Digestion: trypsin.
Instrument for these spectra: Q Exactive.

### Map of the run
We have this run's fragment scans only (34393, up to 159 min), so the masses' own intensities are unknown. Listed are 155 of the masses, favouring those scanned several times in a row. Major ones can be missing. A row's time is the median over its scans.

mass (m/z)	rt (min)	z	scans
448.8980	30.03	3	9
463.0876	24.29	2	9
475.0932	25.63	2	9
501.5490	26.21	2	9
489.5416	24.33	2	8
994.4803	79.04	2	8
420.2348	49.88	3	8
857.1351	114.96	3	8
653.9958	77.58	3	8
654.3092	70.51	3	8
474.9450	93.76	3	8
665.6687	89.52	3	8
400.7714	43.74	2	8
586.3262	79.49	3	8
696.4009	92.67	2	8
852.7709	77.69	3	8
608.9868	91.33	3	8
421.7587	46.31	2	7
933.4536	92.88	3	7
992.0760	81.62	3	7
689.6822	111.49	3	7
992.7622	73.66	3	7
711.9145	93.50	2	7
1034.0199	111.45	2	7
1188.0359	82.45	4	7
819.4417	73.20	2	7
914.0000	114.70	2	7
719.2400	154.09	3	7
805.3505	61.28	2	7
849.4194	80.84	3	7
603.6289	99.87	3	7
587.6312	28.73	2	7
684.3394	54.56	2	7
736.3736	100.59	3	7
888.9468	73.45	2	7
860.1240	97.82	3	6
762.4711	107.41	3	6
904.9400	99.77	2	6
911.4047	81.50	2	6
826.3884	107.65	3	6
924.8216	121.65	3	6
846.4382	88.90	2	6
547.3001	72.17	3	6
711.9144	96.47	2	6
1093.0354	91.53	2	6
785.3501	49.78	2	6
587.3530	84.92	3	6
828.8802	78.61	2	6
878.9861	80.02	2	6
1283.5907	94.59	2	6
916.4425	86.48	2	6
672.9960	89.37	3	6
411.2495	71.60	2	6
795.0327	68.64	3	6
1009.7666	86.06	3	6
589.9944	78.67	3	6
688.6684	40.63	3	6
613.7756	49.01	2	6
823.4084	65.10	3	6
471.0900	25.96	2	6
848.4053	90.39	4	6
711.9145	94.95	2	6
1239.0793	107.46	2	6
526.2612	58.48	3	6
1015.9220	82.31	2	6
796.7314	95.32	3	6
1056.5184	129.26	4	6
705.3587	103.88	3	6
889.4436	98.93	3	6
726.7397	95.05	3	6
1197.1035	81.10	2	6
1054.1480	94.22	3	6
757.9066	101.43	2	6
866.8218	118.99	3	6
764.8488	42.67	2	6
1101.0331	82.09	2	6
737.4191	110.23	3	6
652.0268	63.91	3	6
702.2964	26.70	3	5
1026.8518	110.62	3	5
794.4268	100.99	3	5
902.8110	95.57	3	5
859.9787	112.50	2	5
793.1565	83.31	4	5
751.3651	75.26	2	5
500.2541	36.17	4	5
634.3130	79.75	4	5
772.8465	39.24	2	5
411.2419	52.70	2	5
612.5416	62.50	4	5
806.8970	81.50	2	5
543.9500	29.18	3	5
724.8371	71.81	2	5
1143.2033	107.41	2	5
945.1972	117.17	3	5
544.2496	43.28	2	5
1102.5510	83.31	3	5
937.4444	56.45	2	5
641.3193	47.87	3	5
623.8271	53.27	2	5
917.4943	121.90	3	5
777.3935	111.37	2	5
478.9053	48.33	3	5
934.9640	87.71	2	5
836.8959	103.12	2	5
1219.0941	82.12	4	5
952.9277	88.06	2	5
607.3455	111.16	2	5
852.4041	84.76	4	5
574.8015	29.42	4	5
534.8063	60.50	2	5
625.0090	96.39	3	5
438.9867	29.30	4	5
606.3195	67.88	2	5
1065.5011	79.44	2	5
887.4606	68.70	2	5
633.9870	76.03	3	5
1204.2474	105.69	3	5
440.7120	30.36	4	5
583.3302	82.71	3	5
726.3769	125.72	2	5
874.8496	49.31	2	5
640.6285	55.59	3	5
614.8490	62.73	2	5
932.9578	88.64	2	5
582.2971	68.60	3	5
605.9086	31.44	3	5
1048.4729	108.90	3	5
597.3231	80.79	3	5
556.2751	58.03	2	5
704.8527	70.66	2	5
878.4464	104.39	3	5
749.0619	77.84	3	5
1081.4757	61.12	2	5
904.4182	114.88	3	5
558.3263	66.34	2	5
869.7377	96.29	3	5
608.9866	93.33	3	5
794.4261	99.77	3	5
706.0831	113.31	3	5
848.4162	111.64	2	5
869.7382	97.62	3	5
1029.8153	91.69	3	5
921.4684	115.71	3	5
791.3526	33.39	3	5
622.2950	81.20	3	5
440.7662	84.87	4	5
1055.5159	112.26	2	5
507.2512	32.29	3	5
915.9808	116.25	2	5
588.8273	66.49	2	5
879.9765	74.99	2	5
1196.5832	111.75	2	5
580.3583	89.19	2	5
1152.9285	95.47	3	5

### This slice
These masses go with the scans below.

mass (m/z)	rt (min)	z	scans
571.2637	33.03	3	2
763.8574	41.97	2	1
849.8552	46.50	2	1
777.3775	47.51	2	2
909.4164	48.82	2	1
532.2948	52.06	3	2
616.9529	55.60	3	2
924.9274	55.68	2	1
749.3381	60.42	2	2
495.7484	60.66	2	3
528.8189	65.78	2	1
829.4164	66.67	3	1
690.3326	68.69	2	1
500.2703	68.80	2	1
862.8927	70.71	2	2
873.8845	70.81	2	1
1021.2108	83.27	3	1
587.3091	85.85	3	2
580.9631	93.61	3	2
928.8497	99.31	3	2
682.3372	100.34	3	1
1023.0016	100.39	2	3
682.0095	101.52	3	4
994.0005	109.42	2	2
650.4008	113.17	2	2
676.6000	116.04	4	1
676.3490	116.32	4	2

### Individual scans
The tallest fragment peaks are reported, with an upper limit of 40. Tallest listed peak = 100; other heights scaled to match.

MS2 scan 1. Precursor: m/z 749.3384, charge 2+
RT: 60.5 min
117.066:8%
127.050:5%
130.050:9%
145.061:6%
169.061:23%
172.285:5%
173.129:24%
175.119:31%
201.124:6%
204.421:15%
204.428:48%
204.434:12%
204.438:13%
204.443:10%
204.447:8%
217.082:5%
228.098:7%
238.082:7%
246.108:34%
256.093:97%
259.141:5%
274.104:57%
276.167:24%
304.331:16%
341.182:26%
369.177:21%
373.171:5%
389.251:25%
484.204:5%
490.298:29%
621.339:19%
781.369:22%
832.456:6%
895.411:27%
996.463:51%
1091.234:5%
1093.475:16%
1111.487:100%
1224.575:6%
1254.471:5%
Fragment annotation: 175.119 (y1 +R); 276.167 (y2 +T); 389.251 (y3 +L); 490.298 (y4 +T); 621.339 (y5 +M); 781.369 (y6 +C[Carbamidomethyl]); 895.411 (y7 +N); 996.463 (y8 +T); 1111.487 (y9 +D); 1224.575 (y10 +I); 130.050 (b1 +[Acetyl]-S); 274.104 (b3 +GS); 259.141 (y2-NH3); 1093.475 (y9-H2O); 169.061 (b2-H2O); 256.093 (b3-H2O); 369.177 (b4-H2O); 484.204 (b5-H2O); 246.108 (a3); 117.066 (int GS-CO); 127.050 (int GS-H2O); 145.061 (int GS); 173.129 (int SI-CO); 201.124 (int SI); 217.082 (int DT); 373.171 (int GSID)
Possible peptides:
* [Acetyl]-SGSIDTNC[Carbamidomethyl]MTLTR	high

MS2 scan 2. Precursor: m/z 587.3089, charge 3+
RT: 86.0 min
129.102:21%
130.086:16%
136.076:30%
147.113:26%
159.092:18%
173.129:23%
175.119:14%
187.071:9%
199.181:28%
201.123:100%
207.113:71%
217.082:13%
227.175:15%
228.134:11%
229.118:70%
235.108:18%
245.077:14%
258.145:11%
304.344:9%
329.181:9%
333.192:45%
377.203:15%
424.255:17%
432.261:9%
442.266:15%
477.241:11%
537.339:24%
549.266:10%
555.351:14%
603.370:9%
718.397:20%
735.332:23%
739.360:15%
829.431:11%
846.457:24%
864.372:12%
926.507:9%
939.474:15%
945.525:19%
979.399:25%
Fragment annotation: 147.113 (y1 +K); 333.192 (y2 +W); 549.266 (y4 +TD); 735.332 (y6 +GE); 864.372 (y7 +E); 979.399 (y8 +D); 227.175 (b2 +IL); 555.351 (b6); 129.102 (y1-H2O); 130.086 (y1-NH3); 537.339 (b6-H2O); 199.181 (a2); 258.145 (int GTV); 329.181 (int GTVA); 159.092 (imm. W)
Possible peptides:
* ILGTVALIDEGETDWK	high
Likely also present: DLVQDLLTEK/2 at m/z 587.32, with 229.118 (b2); 377.203 (y3); 603.370 (y5); 718.397 (y6); 846.457 (y7); 945.525 (y8)

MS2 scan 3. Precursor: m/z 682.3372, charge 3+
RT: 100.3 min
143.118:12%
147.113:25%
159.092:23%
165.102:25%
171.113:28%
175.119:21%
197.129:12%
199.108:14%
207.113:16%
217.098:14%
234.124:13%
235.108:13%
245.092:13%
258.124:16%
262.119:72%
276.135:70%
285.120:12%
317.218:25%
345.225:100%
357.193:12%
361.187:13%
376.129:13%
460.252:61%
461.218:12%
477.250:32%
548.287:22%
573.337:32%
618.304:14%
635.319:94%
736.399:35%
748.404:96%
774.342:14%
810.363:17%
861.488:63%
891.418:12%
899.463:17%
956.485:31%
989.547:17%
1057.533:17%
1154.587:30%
Fragment annotation: 175.119 (y1 +R); 345.225 (y3 +GL); 460.252 (y4 +N[Deamidated]); 573.337 (y5 +L); 736.399 (y6 +Y); 899.463 (y7 +Y); 956.485 (y8 +G); 1057.533 (y9 +T); 1154.587 (y10 +P); 262.119 (b2 +FN); 361.187 (b3 +V); 618.304 (b5 +WA); 891.418 (b7 +LC[Carbamidomethyl]); 245.092 (b2-NH3); 234.124 (a2); 143.118 (int GL-CO); 171.113 (int GL); 199.108 (int PT); 258.124 (int WA); 357.193 (int VWA); 159.092 (imm. W)
Possible peptides:
* FNVWALC[Carbamidomethyl]PTGYYLN[Deamidated]GLR	high

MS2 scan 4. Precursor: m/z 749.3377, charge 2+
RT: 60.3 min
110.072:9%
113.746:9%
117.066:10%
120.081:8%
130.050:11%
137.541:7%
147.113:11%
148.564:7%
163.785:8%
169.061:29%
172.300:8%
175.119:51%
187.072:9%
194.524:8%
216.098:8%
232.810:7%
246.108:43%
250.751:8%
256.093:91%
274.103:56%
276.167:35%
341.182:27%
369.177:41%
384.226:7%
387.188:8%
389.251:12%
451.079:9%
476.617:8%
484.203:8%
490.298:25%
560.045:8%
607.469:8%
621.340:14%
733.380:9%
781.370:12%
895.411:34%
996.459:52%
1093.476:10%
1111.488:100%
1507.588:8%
The same precursor as scan 1 and at about the same time. The peaks in common include that scan's y2, y3, y4, y5, y6, y7, y8 and y9.
Fragment annotation: 175.119 (y1 +R); 276.167 (y2 +T); 389.251 (y3 +L); 490.298 (y4 +T); 621.340 (y5 +M); 781.370 (y6 +C[Carbamidomethyl]); 895.411 (y7 +N); 996.459 (y8 +T); 1111.488 (y9 +D); 130.050 (b1 +[Acetyl]-S); 187.072 (b2 +G); 274.103 (b3 +S); 387.188 (b4 +I); 1093.476 (y9-H2O); 169.061 (b2-H2O); 256.093 (b3-H2O); 369.177 (b4-H2O); 484.203 (b5-H2O); 246.108 (a3); 216.098 (int TN)
Possible peptides:
* [Acetyl]-SGSIDTNC[Carbamidomethyl]MTLTR	high

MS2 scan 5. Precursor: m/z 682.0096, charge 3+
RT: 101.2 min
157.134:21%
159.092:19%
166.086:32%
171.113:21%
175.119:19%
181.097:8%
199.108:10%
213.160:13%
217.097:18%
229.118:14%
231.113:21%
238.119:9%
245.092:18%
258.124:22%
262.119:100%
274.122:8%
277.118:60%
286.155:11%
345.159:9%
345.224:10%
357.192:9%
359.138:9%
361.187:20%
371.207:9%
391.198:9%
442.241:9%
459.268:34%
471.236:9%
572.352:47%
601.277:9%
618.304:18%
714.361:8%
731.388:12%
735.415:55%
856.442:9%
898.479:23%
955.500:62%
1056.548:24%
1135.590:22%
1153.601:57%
Relative to scan 3, the neutral mass is about 0.98 Da lighter. Shared peaks include that scan's b2, b3, b5, y1 and y3. Shifted by that mass: that scan's y4 to 459.268, y5 to 572.352, y6 to 735.415, y7 to 898.479, y8 to 955.500.
Fragment annotation: 175.119 (y1 +R); 345.224 (y3 +GL); 459.268 (y4 +N); 572.352 (y5 +L); 735.415 (y6 +Y); 898.479 (y7 +Y); 955.500 (y8 +G); 1056.548 (y9 +T); 1153.601 (y10 +P); 262.119 (b2 +FN); 361.187 (b3 +V); 618.304 (b5 +WA); 731.388 (b6 +L); 442.241 (y4-NH3); 1135.590 (y10-H2O); 245.092 (b2-NH3); 601.277 (b5-NH3); 714.361 (b6-NH3); 171.113 (int GL); 181.097 (int PT-H2O); 199.108 (int PT); 258.124 (int WA); 274.122 (int LC[Carbamidomethyl]); 286.155 (int VW); 345.159 (int ALC[Carbamidomethyl]); 357.192 (int VWA); 359.138 (int C[Carbamidomethyl]PT); 371.207 (int WAL); 391.198 (int YLN); 471.236 (int NVWA); 159.092 (imm. W)
Possible peptides:
* FNVWALC[Carbamidomethyl]PTGYYLNGLR	high

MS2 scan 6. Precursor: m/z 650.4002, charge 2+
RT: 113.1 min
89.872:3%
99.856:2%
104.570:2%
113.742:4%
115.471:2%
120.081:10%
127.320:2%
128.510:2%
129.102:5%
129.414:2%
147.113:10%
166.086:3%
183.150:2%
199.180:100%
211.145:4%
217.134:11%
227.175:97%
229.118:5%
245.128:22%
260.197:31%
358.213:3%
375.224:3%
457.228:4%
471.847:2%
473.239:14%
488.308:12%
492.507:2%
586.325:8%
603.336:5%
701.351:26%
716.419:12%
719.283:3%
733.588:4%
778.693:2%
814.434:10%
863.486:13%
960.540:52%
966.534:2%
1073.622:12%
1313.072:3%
Fragment annotation: 147.113 (y1 +K); 260.197 (y2 +I); 375.224 (y3 +D); 488.308 (y4 +L); 603.336 (y5 +D); 716.419 (y6 +L); 863.486 (y7 +F); 960.540 (y8 +P); 1073.622 (y9 +L); 227.175 (b2 +LI); 129.102 (y1-H2O); 199.180 (a2); 183.150 (int LP-CO); 211.145 (int LP); 217.134 (int PF-CO); 229.118 (int LD); 245.128 (int PF); 358.213 (int LPF); 457.228 (int LDLD); 473.239 (int PFLD); 586.325 (int PFLDL); 701.351 (int PFLDLD); 120.081 (imm. F)
Possible peptides:
* LILPFLDLDIK	high

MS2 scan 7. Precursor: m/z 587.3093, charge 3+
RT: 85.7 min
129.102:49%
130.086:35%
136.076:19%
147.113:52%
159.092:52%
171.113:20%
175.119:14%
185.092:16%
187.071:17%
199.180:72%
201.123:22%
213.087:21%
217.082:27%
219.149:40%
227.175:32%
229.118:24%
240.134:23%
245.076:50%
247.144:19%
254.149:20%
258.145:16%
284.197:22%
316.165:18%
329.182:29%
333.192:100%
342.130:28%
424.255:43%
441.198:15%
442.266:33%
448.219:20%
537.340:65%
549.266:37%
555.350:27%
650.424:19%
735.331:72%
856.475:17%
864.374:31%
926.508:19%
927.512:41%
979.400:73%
The same precursor as scan 2 and at about the same time. Recurring here: that scan's b2, b6, y1, y2, y4, y6, y7 and y8.
Fragment annotation: 147.113 (y1 +K); 333.192 (y2 +W); 448.219 (y3 +D); 549.266 (y4 +T); 735.331 (y6 +GE); 864.374 (y7 +E); 979.400 (y8 +D); 227.175 (b2 +IL); 284.197 (b3 +G); 555.350 (b6 +TVA); 129.102 (y1-H2O); 130.086 (y1-NH3); 316.165 (y2-NH3); 537.340 (b6-H2O); 650.424 (b7-H2O); 199.180 (a2); 171.113 (int LG); 187.071 (int EG); 201.123 (int TV); 217.082 (int TD); 229.118 (int ID); 240.134 (int GTV-H2O); 245.076 (int DE); 258.145 (int GTV); 329.182 (int GTVA); 159.092 (imm. W)
Possible peptides:
* ILGTVALIDEGETDWK	high

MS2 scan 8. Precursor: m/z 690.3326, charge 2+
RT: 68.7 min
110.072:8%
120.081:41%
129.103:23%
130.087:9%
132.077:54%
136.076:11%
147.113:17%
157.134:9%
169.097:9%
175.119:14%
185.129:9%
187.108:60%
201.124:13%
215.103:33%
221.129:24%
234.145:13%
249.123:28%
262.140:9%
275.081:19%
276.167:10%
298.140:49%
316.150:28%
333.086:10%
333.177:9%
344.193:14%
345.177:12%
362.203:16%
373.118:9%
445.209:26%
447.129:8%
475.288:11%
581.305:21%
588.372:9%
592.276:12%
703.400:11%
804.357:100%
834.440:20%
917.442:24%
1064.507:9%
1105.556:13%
Fragment annotation: 147.113 (y1 +K); 333.177 (y3 +GE); 592.276 (y5 +C[Carbamidomethyl]V); 804.357 (y7 +PD); 917.442 (y8 +L); 1064.507 (y9 +F); 215.103 (b2 +DV); 316.150 (b3 +T); 129.103 (y1-H2O); 130.087 (y1-NH3); 298.140 (b3-H2O); 445.209 (b4-H2O); 187.108 (a2); 201.124 (int VT); 221.129 (int TF-CO); 249.123 (int TF); 373.118 (int PDC[Carbamidomethyl]); 120.081 (imm. F)
Possible peptides:
* DVTFLPDC[Carbamidomethyl]VGEK	high
Likely also present: NC[Carbamidomethyl]GDVMDLIQSK/2 at m/z 690.32, with 234.145 (y2); 275.081 (b2); 362.203 (y3); 447.129 (b4); 475.288 (y4); 588.372 (y5); 703.400 (y6); 834.440 (y7); 1105.556 (y10)

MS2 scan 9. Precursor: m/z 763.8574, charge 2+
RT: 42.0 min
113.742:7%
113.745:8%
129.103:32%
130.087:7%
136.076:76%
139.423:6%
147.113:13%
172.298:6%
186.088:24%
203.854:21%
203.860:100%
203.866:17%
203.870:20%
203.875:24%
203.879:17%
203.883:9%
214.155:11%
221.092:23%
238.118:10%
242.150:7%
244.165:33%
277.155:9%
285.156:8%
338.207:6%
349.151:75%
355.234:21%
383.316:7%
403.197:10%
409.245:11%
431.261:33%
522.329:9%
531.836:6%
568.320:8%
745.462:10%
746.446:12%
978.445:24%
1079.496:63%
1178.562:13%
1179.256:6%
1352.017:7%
Fragment annotation: 147.113 (y1 +K); 431.261 (y5); 568.320 (y6 +H); 978.445 (y9 +SC[Carbamidomethyl]Y); 1079.496 (y10 +T); 1178.562 (y11 +V); 221.092 (b2 +YG); 349.151 (b3 +Q); 129.103 (y1-H2O); 130.087 (y1-NH3); 186.088 (int GQ); 285.156 (int GQV); 136.076 (imm. Y)
Possible peptides:
* YGQVTSC[Carbamidomethyl]YHGLGGK	high

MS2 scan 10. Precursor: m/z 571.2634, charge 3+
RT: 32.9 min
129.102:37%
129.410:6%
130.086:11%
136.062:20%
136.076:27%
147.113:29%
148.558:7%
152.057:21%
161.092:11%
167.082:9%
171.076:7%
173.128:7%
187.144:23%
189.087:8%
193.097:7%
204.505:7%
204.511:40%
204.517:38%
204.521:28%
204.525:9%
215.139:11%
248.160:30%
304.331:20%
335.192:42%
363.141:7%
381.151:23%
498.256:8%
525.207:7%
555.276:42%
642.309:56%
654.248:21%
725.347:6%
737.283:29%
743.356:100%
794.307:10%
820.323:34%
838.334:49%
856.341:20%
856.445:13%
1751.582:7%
Fragment annotation: 147.113 (y1 +K); 248.160 (y2 +T); 335.192 (y3 +S); 498.256 (y4 +Y); 555.276 (y5 +G); 642.309 (y6 +S); 743.356 (y7 +T); 856.445 (y8 +I); 381.151 (b3 +NEH); 525.207 (b5 +GS); 654.248 (b6 +E); 856.341 (b8 +TT); 129.102 (y1-H2O); 130.086 (y1-NH3); 725.347 (y7-H2O); 363.141 (b3-H2O); 737.283 (b7-H2O); 838.334 (b8-H2O); 161.092 (int TS-CO); 171.076 (int TS-H2O); 187.144 (int TI-CO); 189.087 (int TS); 215.139 (int TI); 136.076 (imm. Y)
Possible peptides:
* NEHGSETTITSGYSTK	high

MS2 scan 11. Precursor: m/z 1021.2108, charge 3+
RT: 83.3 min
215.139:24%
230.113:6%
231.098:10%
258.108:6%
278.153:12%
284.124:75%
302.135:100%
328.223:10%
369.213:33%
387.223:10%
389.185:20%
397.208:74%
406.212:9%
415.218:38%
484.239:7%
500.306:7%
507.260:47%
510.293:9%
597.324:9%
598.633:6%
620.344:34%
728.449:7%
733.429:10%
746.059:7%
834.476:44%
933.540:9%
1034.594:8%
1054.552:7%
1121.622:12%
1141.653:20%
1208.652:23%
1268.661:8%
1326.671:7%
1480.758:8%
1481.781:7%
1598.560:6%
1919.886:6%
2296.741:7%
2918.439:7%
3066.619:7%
Fragment annotation: 278.153 (y2 +MK); 406.212 (y3 +Q); 507.260 (y4 +T); 620.344 (y5 +I); 733.429 (y6 +I); 834.476 (y7 +T); 933.540 (y8 +V); 1034.594 (y9 +T); 1121.622 (y10 +S); 1208.652 (y11 +S); 1480.758 (y14 +GSQ); 302.135 (b3 +AET); 415.218 (b4 +I); 1141.653 (b11); 389.185 (y3-NH3); 284.124 (b3-H2O); 397.208 (b4-H2O); 510.293 (b5-H2O); 597.324 (b6-H2O); 387.223 (a4); 215.139 (int TI); 230.113 (int TQ); 231.098 (int ET); 328.223 (int TIL)
Possible peptides:
* AETILSGTVIRPVEDGSQSSTVTIITQMK	high

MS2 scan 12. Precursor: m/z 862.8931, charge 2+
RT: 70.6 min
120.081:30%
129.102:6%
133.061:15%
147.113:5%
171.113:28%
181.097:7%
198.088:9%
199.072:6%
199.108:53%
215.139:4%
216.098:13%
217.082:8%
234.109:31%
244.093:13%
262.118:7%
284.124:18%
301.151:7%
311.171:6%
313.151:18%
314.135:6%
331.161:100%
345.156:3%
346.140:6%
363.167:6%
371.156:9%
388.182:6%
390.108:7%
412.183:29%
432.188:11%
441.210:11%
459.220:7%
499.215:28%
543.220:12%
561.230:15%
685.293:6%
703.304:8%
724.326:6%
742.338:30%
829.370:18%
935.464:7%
Fragment annotation: 133.061 (y1 +N); 234.109 (y2 +T); 331.161 (y3 +P); 459.220 (y4 +Q); 742.338 (y7 +PAD); 829.370 (y8 +S); 217.082 (b2 +ES); 216.098 (y2-H2O); 313.151 (y3-H2O); 314.135 (y3-NH3); 441.210 (y4-H2O); 724.326 (y7-H2O); 199.072 (b2-H2O); 346.140 (b3-H2O); 561.230 (b5-H2O); 171.113 (int IG); 181.097 (int PT-H2O); 199.108 (int PT); 215.139 (int TI); 244.093 (int DQ); 262.118 (int FN); 284.124 (int PAD); 345.156 (int FNT-H2O); 363.167 (int FNT); 371.156 (int SPAD); 412.183 (int PADQ); 120.081 (imm. F)
Possible peptides:
* ESFNTIGFSPADQPTN	fairly high

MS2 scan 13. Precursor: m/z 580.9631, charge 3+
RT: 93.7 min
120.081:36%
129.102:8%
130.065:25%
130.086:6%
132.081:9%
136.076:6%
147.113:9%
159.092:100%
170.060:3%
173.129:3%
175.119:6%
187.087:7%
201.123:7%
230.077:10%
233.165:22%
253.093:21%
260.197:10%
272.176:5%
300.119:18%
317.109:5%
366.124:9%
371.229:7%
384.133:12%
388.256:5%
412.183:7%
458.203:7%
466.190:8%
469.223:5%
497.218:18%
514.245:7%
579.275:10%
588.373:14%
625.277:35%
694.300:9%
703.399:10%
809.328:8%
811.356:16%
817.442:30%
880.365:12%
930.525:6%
Fragment annotation: 147.113 (y1 +K); 260.197 (y2 +L); 388.256 (y3 +Q); 588.373 (y5 +SL); 703.399 (y6 +D); 817.442 (y7 +N); 930.525 (y8 +I); 253.093 (b2 +HD); 384.133 (b3 +M); 497.218 (b4 +L); 625.277 (b5 +Q); 811.356 (b6 +W); 129.102 (y1-H2O); 130.086 (y1-NH3); 371.229 (y3-NH3); 366.124 (b3-H2O); 469.223 (a4); 173.129 (int SL-CO); 201.123 (int SL); 230.077 (int ND); 317.109 (int NDS); 159.092 (imm. W)
Possible peptides:
* HDMLQWINDSLQLK	high
Likely also present: FIPSDWLADDIC[Carbamidomethyl]MR/3 at m/z 580.27, with 175.119 (y1); 466.190 (y3); 579.275 (y4); 694.300 (y5); 809.328 (y6); 880.365 (y7)

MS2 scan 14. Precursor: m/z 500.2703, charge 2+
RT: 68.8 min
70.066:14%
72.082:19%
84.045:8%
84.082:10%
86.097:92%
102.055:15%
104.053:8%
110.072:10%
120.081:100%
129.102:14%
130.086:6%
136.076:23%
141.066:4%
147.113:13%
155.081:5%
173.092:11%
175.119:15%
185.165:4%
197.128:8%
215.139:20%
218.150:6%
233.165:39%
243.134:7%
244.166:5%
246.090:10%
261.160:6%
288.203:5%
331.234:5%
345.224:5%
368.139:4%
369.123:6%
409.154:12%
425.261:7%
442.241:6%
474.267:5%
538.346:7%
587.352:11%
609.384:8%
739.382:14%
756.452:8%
Fragment annotation: 147.113 (y1 +K); 218.150 (y2 +A); 331.234 (y3 +L); 739.382 (y6 +MNY); 261.160 (b2 +FI); 129.102 (y1-H2O); 130.086 (y1-NH3); 233.165 (a2); 246.090 (int MN); 409.154 (int MNY); 84.082 (imm. K-NH3); 86.097 (imm. L/I); 104.053 (imm. M); 120.081 (imm. F); 136.076 (imm. Y)
Possible peptides:
* FIMNYLAK	fairly high

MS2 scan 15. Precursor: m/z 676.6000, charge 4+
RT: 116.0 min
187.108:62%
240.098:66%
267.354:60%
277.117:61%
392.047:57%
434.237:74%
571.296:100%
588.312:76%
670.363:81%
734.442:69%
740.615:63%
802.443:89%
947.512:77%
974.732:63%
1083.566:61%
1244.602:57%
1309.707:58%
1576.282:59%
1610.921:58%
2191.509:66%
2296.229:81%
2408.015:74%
Fragment annotation: 434.237 (y4); 571.296 (y5 +H); 670.363 (y6 +V); 1083.566 (y9 +HYL); 187.108 (b2 +VS)
Possible peptides:
* VSFEQAATAMIQGITAHYLVHTTGR picked at isotope +1	low

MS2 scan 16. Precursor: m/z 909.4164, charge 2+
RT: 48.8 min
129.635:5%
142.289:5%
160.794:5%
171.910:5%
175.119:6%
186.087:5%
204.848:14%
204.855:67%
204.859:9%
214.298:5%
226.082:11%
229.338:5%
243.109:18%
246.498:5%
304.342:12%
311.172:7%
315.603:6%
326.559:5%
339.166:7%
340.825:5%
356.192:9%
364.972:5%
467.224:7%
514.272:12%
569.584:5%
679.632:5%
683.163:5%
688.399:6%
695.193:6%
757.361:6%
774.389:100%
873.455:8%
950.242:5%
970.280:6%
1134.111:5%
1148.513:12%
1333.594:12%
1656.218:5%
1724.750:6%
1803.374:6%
Fragment annotation: 175.119 (y1 +R); 514.272 (y5); 774.389 (y7 +PY); 873.455 (y8 +V); 1148.513 (y10 +C[Carbamidomethyl]D); 1333.594 (y12 +GQ); 243.109 (b2 +QN); 356.192 (b3 +L); 757.361 (y7-NH3); 226.082 (b2-NH3); 339.166 (b3-NH3); 467.224 (b4-H2O); 186.087 (int GQ)
Possible peptides:
* QNLEGQC[Carbamidomethyl]DVPYGPANR	high

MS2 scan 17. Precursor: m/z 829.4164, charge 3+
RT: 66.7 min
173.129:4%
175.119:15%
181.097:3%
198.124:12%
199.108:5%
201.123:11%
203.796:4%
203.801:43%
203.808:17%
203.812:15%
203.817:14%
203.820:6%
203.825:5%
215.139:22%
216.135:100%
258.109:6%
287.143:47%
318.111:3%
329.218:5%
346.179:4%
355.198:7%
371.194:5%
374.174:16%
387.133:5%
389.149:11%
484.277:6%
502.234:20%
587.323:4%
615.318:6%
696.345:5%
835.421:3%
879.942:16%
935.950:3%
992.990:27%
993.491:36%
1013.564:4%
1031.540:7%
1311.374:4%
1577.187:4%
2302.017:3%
Fragment annotation: 175.119 (y1 +R); 696.345 (y5); 879.942 (y14++); 992.990 (y16++ +PE); 287.143 (b2 +[Acetyl]-MI); 374.174 (b3 +S); 835.421 (y6-NH3); 1031.540 (y8-NH3); 346.179 (a3); 329.218 (int ISK); 355.198 (int KPE); 387.133 (int EPC[Carbamidomethyl]); 993.491 (y16++ isotope)
Possible peptides:
* [Acetyl]-MISKPEPC[Carbamidomethyl]EPVQPVRPFYNR	fairly high

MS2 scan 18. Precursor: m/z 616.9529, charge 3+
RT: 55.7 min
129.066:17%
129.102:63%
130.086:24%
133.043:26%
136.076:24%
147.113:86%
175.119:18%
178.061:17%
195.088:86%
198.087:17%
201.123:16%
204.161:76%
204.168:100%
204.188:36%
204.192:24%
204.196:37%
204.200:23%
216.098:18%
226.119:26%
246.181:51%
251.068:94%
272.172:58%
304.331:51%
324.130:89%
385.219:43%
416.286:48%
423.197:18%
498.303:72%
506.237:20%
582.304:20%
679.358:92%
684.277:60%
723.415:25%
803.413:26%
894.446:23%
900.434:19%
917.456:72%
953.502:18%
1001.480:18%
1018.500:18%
Fragment annotation: 147.113 (y1 +K); 246.181 (y2 +V); 416.286 (y4 +GL); 803.413 (y7 +EEE); 917.456 (y8 +N); 1018.500 (y9 +T); 195.088 (b2 +GH); 324.130 (b3 +E); 423.197 (b4 +V); 684.277 (b6 +TC[Carbamidomethyl]); 129.102 (y1-H2O); 130.086 (y1-NH3); 900.434 (y8-NH3); 1001.480 (y9-NH3); 506.237 (b5-H2O); 133.043 (imm. C(cam))
Possible peptides:
* GHEVTC[Carbamidomethyl]FTNEEEGLVK	high

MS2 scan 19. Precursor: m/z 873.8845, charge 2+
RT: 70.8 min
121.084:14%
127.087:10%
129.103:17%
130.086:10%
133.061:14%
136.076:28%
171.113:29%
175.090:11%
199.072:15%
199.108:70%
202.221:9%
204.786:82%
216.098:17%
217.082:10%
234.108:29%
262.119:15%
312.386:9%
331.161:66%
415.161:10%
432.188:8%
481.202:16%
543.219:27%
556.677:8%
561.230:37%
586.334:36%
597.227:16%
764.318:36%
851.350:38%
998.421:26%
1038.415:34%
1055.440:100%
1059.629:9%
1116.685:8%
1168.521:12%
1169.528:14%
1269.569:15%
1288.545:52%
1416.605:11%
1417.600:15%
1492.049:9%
Relative to scan 12, this peptide measures about 21.98 Da heavier. Shared peaks include scan 12's b2, y1, y2 and y3. Shifted by that mass: scan 12's y7 to 764.318, y8 to 851.350.
Fragment annotation: 133.061 (y1 +N); 234.108 (y2 +T); 331.161 (y3 +P); 764.318 (y7); 851.350 (y8 +S); 998.421 (y9 +F); 1055.440 (y10 +G); 1168.521 (y11 +I); 1269.569 (y12 +T); 217.082 (b2 +ES); 1288.545 (b12); 1416.605 (b13 +Q); 216.098 (y2-H2O); 1038.415 (y10-NH3); 199.072 (b2-H2O); 561.230 (b5-H2O); 171.113 (int IG); 199.108 (int PT); 262.119 (int FN); 1169.528 (y11 isotope); 1417.600 (b13 isotope)
Possible peptides:
* ESFNTIGFSPADQPTN and a sodium ion in place of a proton (+21.982 Da), position not fixed by the fragments	fairly high

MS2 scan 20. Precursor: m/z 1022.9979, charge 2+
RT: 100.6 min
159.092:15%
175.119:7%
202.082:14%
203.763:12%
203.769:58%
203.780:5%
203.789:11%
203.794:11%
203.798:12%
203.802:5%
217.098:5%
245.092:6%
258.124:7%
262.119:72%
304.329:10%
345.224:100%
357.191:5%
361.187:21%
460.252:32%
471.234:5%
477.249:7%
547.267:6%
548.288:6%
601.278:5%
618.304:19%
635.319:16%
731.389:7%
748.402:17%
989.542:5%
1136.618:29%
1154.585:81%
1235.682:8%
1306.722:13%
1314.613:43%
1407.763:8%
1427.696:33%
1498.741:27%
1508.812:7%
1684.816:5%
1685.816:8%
The same neutral mass as scan 3, at another charge and at about the same time. Shared peaks include scan 3's b2, b3, b5, y1, y3, y4 and y10.
Fragment annotation: 175.119 (y1 +R); 345.224 (y3 +GL); 460.252 (y4 +N[Deamidated]); 1154.585 (y10); 1314.613 (y11 +C[Carbamidomethyl]); 1427.696 (y12 +L); 1498.741 (y13 +A); 1684.816 (y14 +W); 262.119 (b2 +FN); 361.187 (b3 +V); 547.267 (b4 +W); 618.304 (b5 +A); 731.389 (b6 +L); 245.092 (b2-NH3); 601.278 (b5-NH3); 258.124 (int WA); 357.191 (int VWA); 471.234 (int NVWA); 159.092 (imm. W); 1685.816 (y14 isotope)
Possible peptides:
* FNVWALC[Carbamidomethyl]PTGYYLN[Deamidated]GLR	high

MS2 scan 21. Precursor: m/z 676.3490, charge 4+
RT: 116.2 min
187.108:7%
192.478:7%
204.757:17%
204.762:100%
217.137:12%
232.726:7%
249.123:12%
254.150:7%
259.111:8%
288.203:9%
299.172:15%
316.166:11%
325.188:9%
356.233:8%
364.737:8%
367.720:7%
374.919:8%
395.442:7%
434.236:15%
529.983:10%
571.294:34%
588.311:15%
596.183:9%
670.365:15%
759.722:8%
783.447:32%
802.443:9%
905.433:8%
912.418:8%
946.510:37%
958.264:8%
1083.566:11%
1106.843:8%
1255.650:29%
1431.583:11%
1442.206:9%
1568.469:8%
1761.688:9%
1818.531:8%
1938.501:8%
Fragment annotation: 434.236 (y4); 571.294 (y5 +H); 670.365 (y6 +V); 783.447 (y7 +L); 946.510 (y8 +Y); 1083.566 (y9 +H); 1255.650 (y11 +TA); 187.108 (b2 +VS); 905.433 (b9); 316.166 (b3-H2O); 299.172 (int IQG)
Possible peptides:
* VSFEQAATAMIQGITAHYLVHTTGR	fairly high

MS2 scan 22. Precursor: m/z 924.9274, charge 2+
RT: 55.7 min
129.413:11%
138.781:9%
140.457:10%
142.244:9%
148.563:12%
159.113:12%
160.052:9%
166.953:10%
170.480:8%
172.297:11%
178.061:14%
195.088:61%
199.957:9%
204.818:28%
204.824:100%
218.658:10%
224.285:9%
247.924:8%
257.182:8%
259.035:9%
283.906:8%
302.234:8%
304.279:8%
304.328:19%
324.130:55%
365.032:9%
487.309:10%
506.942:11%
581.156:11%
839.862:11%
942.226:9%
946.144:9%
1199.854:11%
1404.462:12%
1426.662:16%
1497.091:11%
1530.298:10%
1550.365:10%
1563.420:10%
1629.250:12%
Fragment annotation: 1426.662 (y12); 195.088 (b2 +GH); 324.130 (b3 +E)
Possible peptides:
* GHEVTC[Carbamidomethyl]FTNEEEGLVK	low

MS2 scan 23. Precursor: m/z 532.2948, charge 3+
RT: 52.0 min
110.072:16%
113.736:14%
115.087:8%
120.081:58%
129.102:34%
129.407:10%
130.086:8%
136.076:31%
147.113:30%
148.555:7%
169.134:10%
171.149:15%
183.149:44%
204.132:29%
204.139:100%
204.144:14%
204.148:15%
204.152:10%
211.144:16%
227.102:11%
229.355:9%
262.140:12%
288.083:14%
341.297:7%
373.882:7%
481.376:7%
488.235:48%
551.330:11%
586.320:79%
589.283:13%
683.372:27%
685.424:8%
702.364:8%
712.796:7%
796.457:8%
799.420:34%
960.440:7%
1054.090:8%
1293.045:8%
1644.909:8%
Fragment annotation: 147.113 (y1 +K); 262.140 (y2 +D); 488.235 (y4 +PE); 589.283 (y5 +T); 702.364 (y6 +L); 799.420 (y7 +P); 586.320 (b6); 683.372 (b7 +P); 796.457 (b8 +I); 129.102 (y1-H2O); 130.086 (y1-NH3)
Possible peptides:
* KGVTAEPIPLTPEDK	high

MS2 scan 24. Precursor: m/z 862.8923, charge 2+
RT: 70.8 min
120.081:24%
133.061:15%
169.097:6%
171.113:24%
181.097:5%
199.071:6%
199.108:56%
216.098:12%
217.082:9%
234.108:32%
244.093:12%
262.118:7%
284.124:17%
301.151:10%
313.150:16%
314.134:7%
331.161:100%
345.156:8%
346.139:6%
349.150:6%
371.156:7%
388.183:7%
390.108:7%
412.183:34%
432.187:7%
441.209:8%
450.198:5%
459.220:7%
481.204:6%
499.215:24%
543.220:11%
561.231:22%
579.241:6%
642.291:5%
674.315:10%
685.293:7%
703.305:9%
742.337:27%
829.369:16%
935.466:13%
The same precursor as scan 12 and at about the same time. Shared peaks include that scan's b2, y1, y2, y3, y4, y7 and y8.
Fragment annotation: 133.061 (y1 +N); 234.108 (y2 +T); 331.161 (y3 +P); 459.220 (y4 +Q); 742.337 (y7 +PAD); 829.369 (y8 +S); 217.082 (b2 +ES); 579.241 (b5 +FNT); 216.098 (y2-H2O); 313.150 (y3-H2O); 314.134 (y3-NH3); 441.209 (y4-H2O); 199.071 (b2-H2O); 346.139 (b3-H2O); 561.231 (b5-H2O); 674.315 (b6-H2O); 169.097 (int PA); 171.113 (int IG); 181.097 (int PT-H2O); 199.108 (int PT); 244.093 (int DQ); 262.118 (int FN); 284.124 (int PAD); 349.150 (int SFN); 371.156 (int SPAD); 412.183 (int PADQ); 450.198 (int SFNT); 120.081 (imm. F)
Possible peptides:
* ESFNTIGFSPADQPTN	high

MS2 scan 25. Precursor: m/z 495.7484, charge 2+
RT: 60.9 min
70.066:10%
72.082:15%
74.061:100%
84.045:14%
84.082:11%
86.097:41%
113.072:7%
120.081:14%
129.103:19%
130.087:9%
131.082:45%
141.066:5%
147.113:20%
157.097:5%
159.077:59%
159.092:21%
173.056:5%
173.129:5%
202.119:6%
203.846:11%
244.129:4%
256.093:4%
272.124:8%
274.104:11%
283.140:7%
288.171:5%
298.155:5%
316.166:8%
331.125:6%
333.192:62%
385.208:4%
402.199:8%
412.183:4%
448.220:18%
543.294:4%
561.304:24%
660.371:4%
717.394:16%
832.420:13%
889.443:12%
Fragment annotation: 147.113 (y1 +K); 333.192 (y2 +W); 448.220 (y3 +D); 561.304 (y4 +L); 660.371 (y5 +V); 717.394 (y6 +G); 832.420 (y7 +D); 889.443 (y8 +G); 159.077 (b2 +TG); 274.104 (b3 +D); 331.125 (b4 +G); 129.103 (y1-H2O); 130.087 (y1-NH3); 316.166 (y2-NH3); 543.294 (y4-H2O); 141.066 (b2-H2O); 256.093 (b3-H2O); 412.183 (b5-H2O); 74.061 (a1); 131.082 (a2); 157.097 (int GV); 173.056 (int GD); 272.124 (int DGV); 385.208 (int DGVL); 72.082 (imm. V); 84.082 (imm. K-NH3); 86.097 (imm. L/I); 159.092 (imm. W)
Possible peptides:
* TGDGVLDWK	high

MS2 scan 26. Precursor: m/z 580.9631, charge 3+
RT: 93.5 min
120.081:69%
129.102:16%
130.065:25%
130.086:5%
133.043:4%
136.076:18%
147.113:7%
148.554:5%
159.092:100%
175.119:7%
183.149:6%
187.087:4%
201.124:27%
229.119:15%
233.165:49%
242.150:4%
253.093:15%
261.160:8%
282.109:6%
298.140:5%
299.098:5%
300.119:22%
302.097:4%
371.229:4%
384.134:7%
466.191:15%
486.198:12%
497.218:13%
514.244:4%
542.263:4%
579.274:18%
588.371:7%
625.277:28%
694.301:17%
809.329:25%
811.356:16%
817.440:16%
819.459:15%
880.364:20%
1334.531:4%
The same precursor as scan 13 and at about the same time. Shared peaks include scan 13's b2, b3, b4, b5, b6, y1, y5 and y7.
Fragment annotation: 147.113 (y1 +K); 588.371 (y5); 817.440 (y7 +ND); 253.093 (b2 +HD); 384.134 (b3 +M); 497.218 (b4 +L); 625.277 (b5 +Q); 811.356 (b6 +W); 129.102 (y1-H2O); 130.086 (y1-NH3); 371.229 (y3-NH3); 159.092 (imm. W)
Possible peptides:
* HDMLQWINDSLQLK	high
Likely also present: FIPSDWLADDIC[Carbamidomethyl]MR/3 at m/z 580.27, with 175.119 (y1); 261.160 (b2); 466.191 (y3); 579.274 (y4); 694.301 (y5); 809.329 (y6); 880.364 (y7)

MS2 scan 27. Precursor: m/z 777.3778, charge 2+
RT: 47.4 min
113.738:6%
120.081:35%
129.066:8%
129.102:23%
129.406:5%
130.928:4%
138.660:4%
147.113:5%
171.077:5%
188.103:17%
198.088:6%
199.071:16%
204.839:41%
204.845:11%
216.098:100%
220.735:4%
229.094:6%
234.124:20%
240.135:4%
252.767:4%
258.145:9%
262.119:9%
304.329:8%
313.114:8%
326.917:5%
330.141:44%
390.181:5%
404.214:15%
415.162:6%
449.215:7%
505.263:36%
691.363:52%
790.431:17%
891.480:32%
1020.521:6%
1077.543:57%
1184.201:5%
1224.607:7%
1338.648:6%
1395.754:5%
Fragment annotation: 147.113 (y1 +K); 404.214 (y3 +QE); 505.263 (y4 +T); 691.363 (y6 +SV); 790.431 (y7 +V); 891.480 (y8 +T); 1020.521 (y9 +E); 1077.543 (y10 +G); 1224.607 (y11 +F); 1338.648 (y12 +N); 216.098 (b2 +TN); 330.141 (b3 +N); 129.102 (y1-H2O); 258.145 (y2-H2O); 198.088 (b2-H2O); 199.071 (b2-NH3); 313.114 (b3-NH3); 188.103 (a2); 229.094 (int NN); 234.124 (int NF-CO); 262.119 (int NF); 120.081 (imm. F)
Possible peptides:
* TNNFGETVSVTQEK	high

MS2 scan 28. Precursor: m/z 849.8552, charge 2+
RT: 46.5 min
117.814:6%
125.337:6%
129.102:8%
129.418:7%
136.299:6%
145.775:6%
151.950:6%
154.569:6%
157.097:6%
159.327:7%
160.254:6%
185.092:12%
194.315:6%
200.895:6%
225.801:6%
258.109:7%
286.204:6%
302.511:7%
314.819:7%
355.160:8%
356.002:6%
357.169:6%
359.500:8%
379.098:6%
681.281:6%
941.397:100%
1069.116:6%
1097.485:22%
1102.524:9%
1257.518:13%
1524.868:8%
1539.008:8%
Fragment annotation: 681.281 (y5); 941.397 (y7 +PY); 1097.485 (y9 +GV); 1257.518 (y10 +C[Carbamidomethyl]); 185.092 (b2 +SP); 157.097 (a2); 258.109 (int EQ); 355.160 (int PEQ)
Possible peptides:
* SPEQC[Carbamidomethyl]GVPYSC[Carbamidomethyl]C[Carbamidomethyl]VR	fairly high

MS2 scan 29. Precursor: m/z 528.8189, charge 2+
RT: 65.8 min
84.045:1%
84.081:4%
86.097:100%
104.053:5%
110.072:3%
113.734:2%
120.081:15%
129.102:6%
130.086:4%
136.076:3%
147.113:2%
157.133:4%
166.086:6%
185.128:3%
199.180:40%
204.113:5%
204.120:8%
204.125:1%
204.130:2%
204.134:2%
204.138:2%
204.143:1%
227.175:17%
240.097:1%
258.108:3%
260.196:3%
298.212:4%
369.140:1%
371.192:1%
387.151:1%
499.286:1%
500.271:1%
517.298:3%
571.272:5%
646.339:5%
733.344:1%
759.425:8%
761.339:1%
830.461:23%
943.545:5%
Fragment annotation: 147.113 (y1 +K); 260.196 (y2 +L); 517.298 (y4 +QE); 646.339 (y5 +E); 759.425 (y6 +L); 830.461 (y7 +A); 943.545 (y8 +L); 227.175 (b2 +IL); 298.212 (b3 +A); 129.102 (y1-H2O); 130.086 (y1-NH3); 499.286 (y4-H2O); 500.271 (y4-NH3); 199.180 (a2); 157.133 (int LA-CO); 185.128 (int LA); 240.097 (int EQ-H2O); 258.108 (int EQ); 369.140 (int EQE-H2O); 371.192 (int LEQ); 387.151 (int EQE); 84.045 (imm. E-H2O); 84.081 (imm. K-NH3); 86.097 (imm. L/I)
Possible peptides:
* ILALEQELK	high

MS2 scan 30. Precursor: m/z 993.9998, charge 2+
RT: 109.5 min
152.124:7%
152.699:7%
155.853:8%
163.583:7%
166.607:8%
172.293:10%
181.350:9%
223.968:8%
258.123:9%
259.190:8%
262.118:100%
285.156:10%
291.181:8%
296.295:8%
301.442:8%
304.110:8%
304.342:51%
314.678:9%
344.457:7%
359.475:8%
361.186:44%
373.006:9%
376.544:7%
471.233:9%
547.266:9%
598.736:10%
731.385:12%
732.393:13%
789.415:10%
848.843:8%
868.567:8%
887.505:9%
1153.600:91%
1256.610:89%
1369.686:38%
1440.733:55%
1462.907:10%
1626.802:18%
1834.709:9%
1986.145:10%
Compared with scan 5, this peptide measures about 57.02 Da lighter. Shared peaks include scan 5's b2, b3, b6 and y10.
Fragment annotation: 1153.600 (y10); 1256.610 (y11 +C); 1369.686 (y12 +L); 1440.733 (y13 +A); 1626.802 (y14 +W); 262.118 (b2 +FN); 361.186 (b3 +V); 547.266 (b4 +W); 731.385 (b6 +AL); 258.123 (int WA); 285.156 (int LNG); 471.233 (int NVWA)
Possible peptides:
* FNVWALCPTGYYLNGLR	fairly high

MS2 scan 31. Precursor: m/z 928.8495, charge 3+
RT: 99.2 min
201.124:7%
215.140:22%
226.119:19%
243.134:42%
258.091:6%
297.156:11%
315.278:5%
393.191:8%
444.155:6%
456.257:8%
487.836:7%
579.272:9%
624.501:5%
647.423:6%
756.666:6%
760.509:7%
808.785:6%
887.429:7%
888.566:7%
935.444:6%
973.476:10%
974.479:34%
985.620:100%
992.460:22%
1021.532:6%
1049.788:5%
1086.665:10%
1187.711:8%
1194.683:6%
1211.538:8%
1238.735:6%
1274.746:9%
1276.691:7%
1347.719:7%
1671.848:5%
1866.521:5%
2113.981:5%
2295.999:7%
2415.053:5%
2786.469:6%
Fragment annotation: 647.423 (y5); 760.509 (y6 +I); 888.566 (y7 +Q); 985.620 (y8 +P); 1086.665 (y9 +T); 1187.711 (y10 +T); 1274.746 (y11 +S); 243.134 (b2 +LE); 1021.532 (b10); 1276.691 (b13 +AAI); 1347.719 (b14 +A); 215.140 (a2); 226.119 (int PQ)
Possible peptides:
* LEVSPTGTHVAAIAYSTTPQIVLLFR	fairly high

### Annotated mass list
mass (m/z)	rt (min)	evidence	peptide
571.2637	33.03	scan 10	NEHGSETTITSGYSTK
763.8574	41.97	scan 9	YGQVTSC[Carbamidomethyl]YHGLGGK
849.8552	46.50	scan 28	SPEQC[Carbamidomethyl]GVPYSC[Carbamidomethyl]C[Carbamidomethyl]VR
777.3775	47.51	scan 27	TNNFGETVSVTQEK
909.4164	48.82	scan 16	QNLEGQC[Carbamidomethyl]DVPYGPANR
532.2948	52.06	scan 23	KGVTAEPIPLTPEDK
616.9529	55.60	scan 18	GHEVTC[Carbamidomethyl]FTNEEEGLVK
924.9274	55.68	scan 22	GHEVTC[Carbamidomethyl]FTNEEEGLVK (uncertain)
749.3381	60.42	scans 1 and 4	[Acetyl]-SGSIDTNC[Carbamidomethyl]MTLTR
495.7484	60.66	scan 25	TGDGVLDWK
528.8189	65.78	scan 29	ILALEQELK
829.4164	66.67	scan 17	[Acetyl]-MISKPEPC[Carbamidomethyl]EPVQPVRPFYNR
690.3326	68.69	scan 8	DVTFLPDC[Carbamidomethyl]VGEK
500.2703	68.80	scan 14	FIMNYLAK
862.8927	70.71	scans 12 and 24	ESFNTIGFSPADQPTN
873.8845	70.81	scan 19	ESFNTIGFSPADQPTN + a sodium ion in place of a proton (+21.982 Da) (site open)
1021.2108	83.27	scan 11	AETILSGTVIRPVEDGSQSSTVTIITQMK
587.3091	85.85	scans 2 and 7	ILGTVALIDEGETDWK
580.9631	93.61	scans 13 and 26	HDMLQWINDSLQLK
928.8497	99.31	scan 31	LEVSPTGTHVAAIAYSTTPQIVLLFR
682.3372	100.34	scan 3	FNVWALC[Carbamidomethyl]PTGYYLN[Deamidated]GLR
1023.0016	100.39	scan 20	FNVWALC[Carbamidomethyl]PTGYYLN[Deamidated]GLR
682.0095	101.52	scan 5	FNVWALC[Carbamidomethyl]PTGYYLNGLR
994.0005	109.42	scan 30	FNVWALCPTGYYLNGLR
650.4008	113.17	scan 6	LILPFLDLDIK
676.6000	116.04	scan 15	VSFEQAATAMIQGITAHYLVHTTGR picked at isotope +1 (uncertain)
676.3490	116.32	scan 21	VSFEQAATAMIQGITAHYLVHTTGR